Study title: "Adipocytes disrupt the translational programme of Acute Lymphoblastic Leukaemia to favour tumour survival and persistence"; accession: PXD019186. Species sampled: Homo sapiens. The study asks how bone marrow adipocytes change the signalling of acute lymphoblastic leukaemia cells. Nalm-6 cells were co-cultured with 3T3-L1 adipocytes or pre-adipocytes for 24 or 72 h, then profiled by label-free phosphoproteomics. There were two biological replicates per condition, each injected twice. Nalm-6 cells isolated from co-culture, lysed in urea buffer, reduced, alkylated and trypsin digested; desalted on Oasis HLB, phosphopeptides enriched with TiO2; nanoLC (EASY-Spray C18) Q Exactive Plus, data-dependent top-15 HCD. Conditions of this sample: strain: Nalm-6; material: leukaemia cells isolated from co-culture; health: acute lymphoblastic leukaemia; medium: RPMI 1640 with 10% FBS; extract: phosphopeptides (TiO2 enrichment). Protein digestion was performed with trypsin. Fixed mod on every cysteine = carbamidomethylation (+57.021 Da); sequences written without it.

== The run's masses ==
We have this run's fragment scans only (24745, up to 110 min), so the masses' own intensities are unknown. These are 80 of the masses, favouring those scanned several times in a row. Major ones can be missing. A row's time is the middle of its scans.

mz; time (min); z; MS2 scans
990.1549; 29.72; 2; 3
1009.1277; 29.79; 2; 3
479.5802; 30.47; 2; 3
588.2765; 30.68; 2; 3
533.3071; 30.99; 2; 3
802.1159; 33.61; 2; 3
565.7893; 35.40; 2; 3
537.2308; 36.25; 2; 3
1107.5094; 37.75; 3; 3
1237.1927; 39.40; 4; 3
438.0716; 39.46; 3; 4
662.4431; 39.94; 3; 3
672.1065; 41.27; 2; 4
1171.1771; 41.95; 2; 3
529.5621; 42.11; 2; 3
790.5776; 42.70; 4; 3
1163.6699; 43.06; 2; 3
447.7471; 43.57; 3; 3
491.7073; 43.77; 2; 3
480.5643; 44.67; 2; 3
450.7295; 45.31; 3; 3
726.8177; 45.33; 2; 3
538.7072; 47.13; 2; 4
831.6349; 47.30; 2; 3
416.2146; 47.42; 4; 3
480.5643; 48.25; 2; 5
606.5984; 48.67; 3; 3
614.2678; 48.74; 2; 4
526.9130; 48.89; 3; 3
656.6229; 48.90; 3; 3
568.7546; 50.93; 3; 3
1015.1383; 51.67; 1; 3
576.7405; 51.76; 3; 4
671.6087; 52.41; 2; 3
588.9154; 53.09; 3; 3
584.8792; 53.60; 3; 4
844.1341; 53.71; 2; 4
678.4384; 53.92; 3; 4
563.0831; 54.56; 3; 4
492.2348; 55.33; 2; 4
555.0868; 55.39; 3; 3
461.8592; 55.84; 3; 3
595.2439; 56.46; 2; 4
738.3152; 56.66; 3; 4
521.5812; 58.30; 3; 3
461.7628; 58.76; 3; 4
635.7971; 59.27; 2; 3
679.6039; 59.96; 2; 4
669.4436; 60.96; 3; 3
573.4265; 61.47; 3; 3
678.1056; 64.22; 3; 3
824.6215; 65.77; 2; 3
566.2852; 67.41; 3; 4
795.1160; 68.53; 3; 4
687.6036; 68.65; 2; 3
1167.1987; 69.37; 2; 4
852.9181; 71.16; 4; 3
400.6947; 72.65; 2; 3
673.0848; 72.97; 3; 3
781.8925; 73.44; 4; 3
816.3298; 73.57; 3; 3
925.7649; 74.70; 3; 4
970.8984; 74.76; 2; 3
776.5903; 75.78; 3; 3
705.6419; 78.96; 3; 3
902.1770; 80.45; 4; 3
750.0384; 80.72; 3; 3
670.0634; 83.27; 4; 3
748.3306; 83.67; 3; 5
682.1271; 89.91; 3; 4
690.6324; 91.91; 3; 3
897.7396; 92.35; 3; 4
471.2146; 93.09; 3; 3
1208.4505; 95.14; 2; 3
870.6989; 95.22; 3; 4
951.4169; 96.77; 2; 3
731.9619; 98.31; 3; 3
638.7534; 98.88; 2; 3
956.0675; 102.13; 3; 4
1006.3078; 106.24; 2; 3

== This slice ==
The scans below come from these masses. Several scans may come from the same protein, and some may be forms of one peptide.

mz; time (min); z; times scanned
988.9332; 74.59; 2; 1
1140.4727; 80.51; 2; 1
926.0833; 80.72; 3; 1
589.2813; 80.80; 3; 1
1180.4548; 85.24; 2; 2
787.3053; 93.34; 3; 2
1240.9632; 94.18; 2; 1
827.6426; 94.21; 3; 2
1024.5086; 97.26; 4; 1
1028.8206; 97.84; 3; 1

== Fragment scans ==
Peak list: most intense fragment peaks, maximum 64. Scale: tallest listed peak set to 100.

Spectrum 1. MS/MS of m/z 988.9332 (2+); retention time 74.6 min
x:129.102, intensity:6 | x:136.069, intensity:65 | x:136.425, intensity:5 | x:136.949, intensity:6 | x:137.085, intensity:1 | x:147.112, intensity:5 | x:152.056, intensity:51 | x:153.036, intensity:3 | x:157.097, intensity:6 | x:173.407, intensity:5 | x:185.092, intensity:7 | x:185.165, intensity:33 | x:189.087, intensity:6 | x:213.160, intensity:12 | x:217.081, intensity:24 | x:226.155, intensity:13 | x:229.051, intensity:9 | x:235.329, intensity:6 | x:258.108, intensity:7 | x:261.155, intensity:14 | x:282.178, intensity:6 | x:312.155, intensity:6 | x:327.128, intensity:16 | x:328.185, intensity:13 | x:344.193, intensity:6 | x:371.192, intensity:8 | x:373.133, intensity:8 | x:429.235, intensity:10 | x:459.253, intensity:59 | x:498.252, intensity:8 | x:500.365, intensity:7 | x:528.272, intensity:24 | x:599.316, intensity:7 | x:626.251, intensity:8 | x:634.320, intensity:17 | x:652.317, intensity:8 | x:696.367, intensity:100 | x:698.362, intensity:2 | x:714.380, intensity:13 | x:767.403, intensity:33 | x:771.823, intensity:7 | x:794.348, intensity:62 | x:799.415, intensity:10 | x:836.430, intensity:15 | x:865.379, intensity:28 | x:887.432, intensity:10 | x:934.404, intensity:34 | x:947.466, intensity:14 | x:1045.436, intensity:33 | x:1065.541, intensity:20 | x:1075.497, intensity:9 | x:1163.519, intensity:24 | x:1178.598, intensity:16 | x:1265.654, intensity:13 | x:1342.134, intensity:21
Best hit: VLDTSSLTQS[Phospho]APAS[Phospho]PTNK
Est. probability: 0.50
Lower-ranked matches: VLDTSSLT[Phospho]QSAPAS[Phospho]PTNK (confidence 0.40)
Too few site-determining ions to place the modification firmly.
Source protein: Regulatory-associated protein of mTOR (RPTOR, Q8N122)
Peaks accounted for (top candidate): y1-H2O 129.102 | y1 147.112 | a2 185.165 | int(TS) 189.087 | b2 213.160 | int(DT) 217.081 | y2 261.155 | b3 328.185 | y3-H2O 344.193 | b4 429.235 | y4 459.253 | b5-H2O 498.252 | y5-H3PO4 528.272 | y6-H3PO4 599.316 | y5 626.251 | y7-H3PO4 696.367 | b7-H2O 698.362 | y8-H3PO4 767.403 | y7 794.348 | b8-H2O 799.415 | y8 865.379 | y9-H3PO4 934.404 | y11-H3PO4 1163.519

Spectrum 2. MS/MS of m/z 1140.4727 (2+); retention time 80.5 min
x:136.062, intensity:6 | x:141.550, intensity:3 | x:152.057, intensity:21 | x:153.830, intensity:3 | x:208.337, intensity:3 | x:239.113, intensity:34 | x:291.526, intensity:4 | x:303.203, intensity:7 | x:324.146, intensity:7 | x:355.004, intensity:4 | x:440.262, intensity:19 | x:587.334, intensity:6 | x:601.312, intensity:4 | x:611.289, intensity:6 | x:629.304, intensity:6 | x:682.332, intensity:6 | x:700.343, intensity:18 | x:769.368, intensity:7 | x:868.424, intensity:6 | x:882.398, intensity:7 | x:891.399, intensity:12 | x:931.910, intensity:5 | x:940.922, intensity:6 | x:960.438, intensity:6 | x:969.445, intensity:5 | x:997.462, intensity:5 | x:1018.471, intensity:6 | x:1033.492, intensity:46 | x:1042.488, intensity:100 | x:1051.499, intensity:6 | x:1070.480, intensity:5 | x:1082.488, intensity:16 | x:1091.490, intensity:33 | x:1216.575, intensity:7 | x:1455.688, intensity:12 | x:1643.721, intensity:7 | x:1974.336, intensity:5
Best hit: HTFSGVAS[Phospho]VESS[Phospho]SGEAFHVGK
Est. probability: 0.30
Lower-ranked matches: HTFSGVAS[Phospho]VES[Phospho]SSGEAFHVGK (confidence 0.30); HTFSGVAS[Phospho]VESSS[Phospho]GEAFHVGK (confidence 0.25)
Too few site-determining ions to place the modification firmly.
Source protein: Alpha-2-HS-glycoprotein (AHSG, P12763, Bos taurus), a common contaminant
Peaks accounted for (top candidate): b2 239.113 | y3 303.203 | y4 440.262 | y5 587.334 | a6 601.312 | b6-H2O 611.289 | b6 629.304 | b7-H2O 682.332 | b7 700.343 | b8-H3PO4 769.368 | b9-H3PO4 868.424 | precursor-H3PO4++ 1091.490

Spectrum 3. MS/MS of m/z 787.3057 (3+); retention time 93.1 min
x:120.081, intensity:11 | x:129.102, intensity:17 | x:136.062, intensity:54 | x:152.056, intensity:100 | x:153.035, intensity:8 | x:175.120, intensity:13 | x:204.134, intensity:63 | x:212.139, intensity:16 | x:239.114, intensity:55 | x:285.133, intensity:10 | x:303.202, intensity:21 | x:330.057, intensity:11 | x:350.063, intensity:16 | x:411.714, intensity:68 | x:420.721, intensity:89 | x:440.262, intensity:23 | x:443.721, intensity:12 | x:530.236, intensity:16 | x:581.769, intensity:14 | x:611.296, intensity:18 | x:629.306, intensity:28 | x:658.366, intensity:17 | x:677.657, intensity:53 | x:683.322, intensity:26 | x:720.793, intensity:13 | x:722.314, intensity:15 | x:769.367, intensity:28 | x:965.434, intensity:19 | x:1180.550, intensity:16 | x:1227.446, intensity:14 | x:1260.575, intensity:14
Best hit: HTFSGVAS[Phospho]VES[Phospho]SS[Phospho]GEAFHVGK
Est. probability: 0.25
Lower-ranked matches: HTFSGVASVES[Phospho]S[Phospho]S[Phospho]GEAFHVGK (confidence 0.25); HTFSGVAS[Phospho]VES[Phospho]S[Phospho]SGEAFHVGK (confidence 0.20); HTFSGVAS[Phospho]VESS[Phospho]S[Phospho]GEAFHVGK (confidence 0.15)
Too few site-determining ions to place the modification firmly.
Source protein: Alpha-2-HS-glycoprotein (AHSG, P12763, Bos taurus), a common contaminant
Peaks accounted for (top candidate): F immonium 120.081 | y1-H2O 129.102 | y2 204.134 | b2 239.114 | y3 303.202 | y4 440.262 | b5 530.236 | b6-H2O 611.296 | b6 629.306 | y6 658.366 | b8-H3PO4 769.367

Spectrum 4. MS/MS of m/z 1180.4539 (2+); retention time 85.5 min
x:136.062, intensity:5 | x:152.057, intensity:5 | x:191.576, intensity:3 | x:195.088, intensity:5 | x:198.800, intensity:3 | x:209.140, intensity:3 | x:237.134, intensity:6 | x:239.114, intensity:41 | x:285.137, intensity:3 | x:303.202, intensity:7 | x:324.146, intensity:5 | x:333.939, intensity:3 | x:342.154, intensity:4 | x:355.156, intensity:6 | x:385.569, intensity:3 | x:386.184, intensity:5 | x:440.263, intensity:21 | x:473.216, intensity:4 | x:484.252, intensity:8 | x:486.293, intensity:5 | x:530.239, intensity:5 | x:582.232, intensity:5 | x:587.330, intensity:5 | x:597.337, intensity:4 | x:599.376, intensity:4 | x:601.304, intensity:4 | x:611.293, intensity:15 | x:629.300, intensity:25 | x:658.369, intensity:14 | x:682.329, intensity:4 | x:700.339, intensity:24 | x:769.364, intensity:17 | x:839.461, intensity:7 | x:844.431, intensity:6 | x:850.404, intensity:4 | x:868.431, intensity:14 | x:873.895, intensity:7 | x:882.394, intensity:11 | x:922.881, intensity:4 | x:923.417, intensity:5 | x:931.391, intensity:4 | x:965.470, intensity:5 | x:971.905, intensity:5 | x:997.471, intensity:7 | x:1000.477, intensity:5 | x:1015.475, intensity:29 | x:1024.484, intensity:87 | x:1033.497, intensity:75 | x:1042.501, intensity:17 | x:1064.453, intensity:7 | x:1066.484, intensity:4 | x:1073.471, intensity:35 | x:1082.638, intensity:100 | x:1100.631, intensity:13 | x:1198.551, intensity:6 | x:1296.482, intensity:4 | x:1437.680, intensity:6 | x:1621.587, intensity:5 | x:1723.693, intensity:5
Best hit: HTFSGVAS[Phospho]VES[Phospho]SS[Phospho]GEAFHVGK
Est. probability: 0.45
Lower-ranked matches: HTFSGVAS[Phospho]VES[Phospho]S[Phospho]SGEAFHVGK (confidence 0.35); HTFSGVASVES[Phospho]S[Phospho]S[Phospho]GEAFHVGK (confidence 0.10); HTFSGVAS[Phospho]VESS[Phospho]S[Phospho]GEAFHVGK (confidence 0.05)
Too few site-determining ions to place the modification firmly.
Source protein: Alpha-2-HS-glycoprotein (AHSG, P12763, Bos taurus), a common contaminant
Peaks accounted for (top candidate): b2 239.114 | y3 303.202 | b3 386.184 | y4 440.263 | b4 473.216 | b5 530.239 | y5 587.330 | b6-H2O 611.293 | b6 629.300 | y6 658.369 | b7-H2O 682.329 | b7 700.339 | b8-H3PO4 769.364 | y8 844.431 | b9-H3PO4 868.431 | b10-H3PO4 997.471 | y10-H3PO4 1000.477

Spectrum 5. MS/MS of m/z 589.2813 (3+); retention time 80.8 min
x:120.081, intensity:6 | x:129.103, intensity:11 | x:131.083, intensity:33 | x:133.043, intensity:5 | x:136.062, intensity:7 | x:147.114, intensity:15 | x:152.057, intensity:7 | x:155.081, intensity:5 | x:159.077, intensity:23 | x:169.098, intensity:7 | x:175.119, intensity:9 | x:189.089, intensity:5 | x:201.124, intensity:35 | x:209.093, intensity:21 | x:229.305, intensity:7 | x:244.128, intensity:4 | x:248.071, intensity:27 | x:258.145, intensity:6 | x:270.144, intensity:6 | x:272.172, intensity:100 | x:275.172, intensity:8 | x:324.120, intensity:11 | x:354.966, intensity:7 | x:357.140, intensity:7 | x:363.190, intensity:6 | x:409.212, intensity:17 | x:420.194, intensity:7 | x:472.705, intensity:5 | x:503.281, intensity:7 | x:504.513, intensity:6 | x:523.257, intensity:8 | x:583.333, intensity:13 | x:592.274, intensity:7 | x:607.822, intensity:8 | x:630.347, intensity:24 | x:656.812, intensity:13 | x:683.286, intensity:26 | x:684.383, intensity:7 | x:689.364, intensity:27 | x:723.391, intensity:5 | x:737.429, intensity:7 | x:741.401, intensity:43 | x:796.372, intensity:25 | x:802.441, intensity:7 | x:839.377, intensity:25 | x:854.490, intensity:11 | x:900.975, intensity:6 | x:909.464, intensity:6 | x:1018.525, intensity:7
Best hit: QPDISCILGTGGKS[Phospho]PR
Est. probability: 0.90
Source protein: Nuclear pore complex protein Nup107 (NUP107, P57740)
Peaks accounted for: int(GT-CO) 131.083 | C(cam) immonium 133.043 | int(GT) 159.077 | y1 175.119 | int(IS) 201.124 | b2-NH3 209.093 | int(SC) 248.071 | y2 272.172 | b3-NH3 324.120 | y8++ 420.194 | b5-H2O 523.257 | y6-H3PO4 583.333 | y12-H3PO4++ 607.822 | y12++ 656.812 | b6-H2O 683.286 | y7-H3PO4 684.383 | y8-H3PO4 741.401 | b15++ 796.372 | y8 839.377 | y9-H3PO4 854.490

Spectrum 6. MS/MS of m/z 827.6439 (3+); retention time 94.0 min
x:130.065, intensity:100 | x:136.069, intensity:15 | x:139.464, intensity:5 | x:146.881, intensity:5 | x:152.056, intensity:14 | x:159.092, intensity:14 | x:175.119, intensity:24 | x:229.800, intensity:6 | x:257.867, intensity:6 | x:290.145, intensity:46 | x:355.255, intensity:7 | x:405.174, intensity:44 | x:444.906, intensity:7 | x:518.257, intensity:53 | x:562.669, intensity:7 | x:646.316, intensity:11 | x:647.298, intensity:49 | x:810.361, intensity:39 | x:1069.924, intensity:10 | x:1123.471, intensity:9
Best hit: KNTFTAWS[Phospho]DEES[Phospho]DYEIDDR
Est. probability: 0.45
Lower-ranked matches: KNTFT[Phospho]AWSDEES[Phospho]DYEIDDR (confidence 0.20); KNT[Phospho]FTAWSDEES[Phospho]DYEIDDR (confidence 0.10); KNTFT[Phospho]AWS[Phospho]DEESDYEIDDR (confidence 0.05)
Too few site-determining ions to place the modification firmly.
Source protein: La-related protein 1 (LARP1, Q6PKG0)
Peaks accounted for (top candidate): W immonium 159.092 | y1 175.119 | y2 290.145 | y3 405.174 | y4 518.257 | b6-NH3 646.316 | y5 647.298 | y6 810.361

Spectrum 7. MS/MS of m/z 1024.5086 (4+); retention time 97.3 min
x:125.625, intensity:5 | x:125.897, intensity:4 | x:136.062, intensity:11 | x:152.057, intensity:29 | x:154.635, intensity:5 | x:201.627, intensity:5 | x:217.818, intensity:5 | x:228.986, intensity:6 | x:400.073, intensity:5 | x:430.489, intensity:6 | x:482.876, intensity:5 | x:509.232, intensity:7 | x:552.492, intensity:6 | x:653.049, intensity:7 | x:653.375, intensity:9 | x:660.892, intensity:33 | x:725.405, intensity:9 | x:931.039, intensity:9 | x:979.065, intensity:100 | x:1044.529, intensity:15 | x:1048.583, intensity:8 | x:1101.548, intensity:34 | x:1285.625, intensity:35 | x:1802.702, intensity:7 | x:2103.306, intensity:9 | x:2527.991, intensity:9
Best hit: RGPLSQNGSFGPSPVSGGECS[Phospho]PPLTVEPPVRPLSATLNR
Est. probability: 0.45
Lower-ranked matches: RGPLSQNGSFGPSPVS[Phospho]GGECSPPLTVEPPVRPLSATLNR (confidence 0.10)
Too few site-determining ions to place the modification firmly.
Source protein: Transport and Golgi organization protein 1 homolog (MIA3, Q5JRA6), if the peptide is right
Peaks accounted for (top candidate): y3++ 201.627 | y18+++ 653.049 | y12++ 660.892 | y13++ 725.405 | y18++ 979.065 | b10 1044.529 | b11 1101.548 | b13 1285.625

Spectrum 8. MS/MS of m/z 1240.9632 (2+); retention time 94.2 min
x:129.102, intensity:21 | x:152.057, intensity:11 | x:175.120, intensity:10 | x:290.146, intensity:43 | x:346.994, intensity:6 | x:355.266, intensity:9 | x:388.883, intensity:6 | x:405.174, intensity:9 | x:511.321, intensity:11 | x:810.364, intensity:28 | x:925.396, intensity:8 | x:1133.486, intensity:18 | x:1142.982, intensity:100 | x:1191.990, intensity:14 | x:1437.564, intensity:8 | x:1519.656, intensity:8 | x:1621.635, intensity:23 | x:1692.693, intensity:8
Best hit: KNTFTAWS[Phospho]DEES[Phospho]DYEIDDR
Est. probability: 0.30
Lower-ranked matches: KNT[Phospho]FTAWSDEES[Phospho]DYEIDDR (confidence 0.15); KNTFT[Phospho]AWSDEES[Phospho]DYEIDDR (confidence 0.15); KNTFT[Phospho]AWS[Phospho]DEESDYEIDDR (confidence 0.10)
Too few site-determining ions to place the modification firmly.
Source protein: La-related protein 1 (LARP1, Q6PKG0), if the peptide is right
Peaks accounted for (top candidate): y1 175.120 | y2 290.146 | y3 405.174 | y6 810.364 | y7 925.396 | precursor-H3PO4++ 1191.990

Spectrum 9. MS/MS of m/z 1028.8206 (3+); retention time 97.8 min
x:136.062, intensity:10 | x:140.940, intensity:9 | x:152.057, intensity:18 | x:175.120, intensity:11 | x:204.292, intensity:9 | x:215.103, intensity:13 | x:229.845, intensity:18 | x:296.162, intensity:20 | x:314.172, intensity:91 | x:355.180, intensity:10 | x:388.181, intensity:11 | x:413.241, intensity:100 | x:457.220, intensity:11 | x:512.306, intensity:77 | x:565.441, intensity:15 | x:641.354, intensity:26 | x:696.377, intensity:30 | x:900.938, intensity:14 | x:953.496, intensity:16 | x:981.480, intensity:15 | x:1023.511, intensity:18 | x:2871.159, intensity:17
Best hit: [Acetyl]-ATVVVEATEPEPSGSIANPAASTS[Phospho]PSLSHR
Est. probability: 0.65
Lower-ranked matches: [Acetyl]-ATVVVEATEPEPSGSIANPAAS[Phospho]TSPSLSHR (confidence 0.10); [Acetyl]-ATVVVEATEPEPSGSIANPAAST[Phospho]SPSLSHR (confidence 0.10)
Too few site-determining ions to place the modification firmly.
Source protein: Microtubule-associated protein 1B (MAP1B, P46821)
Peaks accounted for (top candidate): y1 175.120 | b2 215.103 | b3-H2O 296.162 | b3 314.172 | b4 413.241 | b5 512.306 | b6 641.354 | y6 696.377 | y9-H3PO4 953.496

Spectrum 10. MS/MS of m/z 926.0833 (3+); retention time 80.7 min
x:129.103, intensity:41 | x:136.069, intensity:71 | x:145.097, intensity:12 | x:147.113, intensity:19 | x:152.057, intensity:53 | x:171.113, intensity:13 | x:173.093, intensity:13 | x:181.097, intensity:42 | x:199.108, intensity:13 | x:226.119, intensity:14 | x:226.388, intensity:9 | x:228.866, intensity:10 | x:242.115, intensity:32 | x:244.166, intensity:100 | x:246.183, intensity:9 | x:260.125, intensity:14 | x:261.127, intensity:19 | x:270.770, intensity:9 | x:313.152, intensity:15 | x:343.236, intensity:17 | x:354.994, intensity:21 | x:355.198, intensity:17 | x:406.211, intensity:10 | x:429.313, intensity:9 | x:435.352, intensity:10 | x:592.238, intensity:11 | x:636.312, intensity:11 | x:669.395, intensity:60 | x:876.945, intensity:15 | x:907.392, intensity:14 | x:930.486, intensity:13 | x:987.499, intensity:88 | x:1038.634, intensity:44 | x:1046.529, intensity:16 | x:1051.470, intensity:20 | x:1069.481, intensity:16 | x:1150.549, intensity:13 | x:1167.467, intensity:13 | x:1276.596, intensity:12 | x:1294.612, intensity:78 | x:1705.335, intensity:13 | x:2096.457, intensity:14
Best hit: TASISSS[Phospho]PSEGTPTVGSYGCTPQSLPK
Est. probability: 0.50
Lower-ranked matches: TASISSSPSEGT[Phospho]PTVGSYGCTPQSLPK (confidence 0.15); TASISS[Phospho]SPSEGTPTVGSYGCTPQSLPK (confidence 0.10); TASISSSPS[Phospho]EGTPTVGSYGCTPQSLPK (confidence 0.10)
Too few site-determining ions to place the modification firmly.
Source protein: La-related protein 1 (LARP1, Q6PKG0)
Peaks accounted for (top candidate): y1-H2O 129.103 | a2 145.097 | y1 147.113 | int(TP-CO) 171.113 | b2 173.093 | int(TP-H2O) 181.097 | int(TP) 199.108 | int(PQ) 226.119 | b3-H2O 242.115 | y2 244.166 | b3 260.125 | int(PQS) 313.152 | b4-H2O 355.198 | y6 669.395 | y9 987.499 | y10 1150.549 | b12-H2O 1167.467 | y12-H2O 1276.596 | y12 1294.612

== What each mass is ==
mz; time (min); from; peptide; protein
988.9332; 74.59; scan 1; VLDTSSLTQS[Phospho]APAS[Phospho]PTNK (site uncertain); RPTOR
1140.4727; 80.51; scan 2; HTFSGVAS[Phospho]VESS[Phospho]SGEAFHVGK (site uncertain); AHSG of Bos taurus, a contaminant
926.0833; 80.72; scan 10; TASISSS[Phospho]PSEGTPTVGSYGCTPQSLPK (site uncertain); LARP1
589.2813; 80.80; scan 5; QPDISCILGTGGKS[Phospho]PR; NUP107
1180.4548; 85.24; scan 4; HTFSGVAS[Phospho]VES[Phospho]SS[Phospho]GEAFHVGK (site uncertain); AHSG of Bos taurus, a contaminant
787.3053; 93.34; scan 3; HTFSGVAS[Phospho]VES[Phospho]SS[Phospho]GEAFHVGK (site uncertain); AHSG of Bos taurus, a contaminant
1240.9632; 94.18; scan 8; KNTFTAWS[Phospho]DEES[Phospho]DYEIDDR (only a guess); LARP1, if the peptide is right
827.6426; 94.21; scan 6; KNTFTAWS[Phospho]DEES[Phospho]DYEIDDR (site uncertain); LARP1
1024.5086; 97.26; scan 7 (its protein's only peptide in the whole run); RGPLSQNGSFGPSPVSGGECS[Phospho]PPLTVEPPVRPLSATLNR (only a guess); MIA3, if the peptide is right (rests on one peptide)
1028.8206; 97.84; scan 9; [Acetyl]-ATVVVEATEPEPSGSIANPAASTS[Phospho]PSLSHR (site uncertain); MAP1B

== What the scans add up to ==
- Scans 6 and 10: 2 peptides of La-related protein 1 (LARP1, Q6PKG0). These scans cover residues 620-638 and 845-871 of its 1096 residues. Scan 8 may belong here too.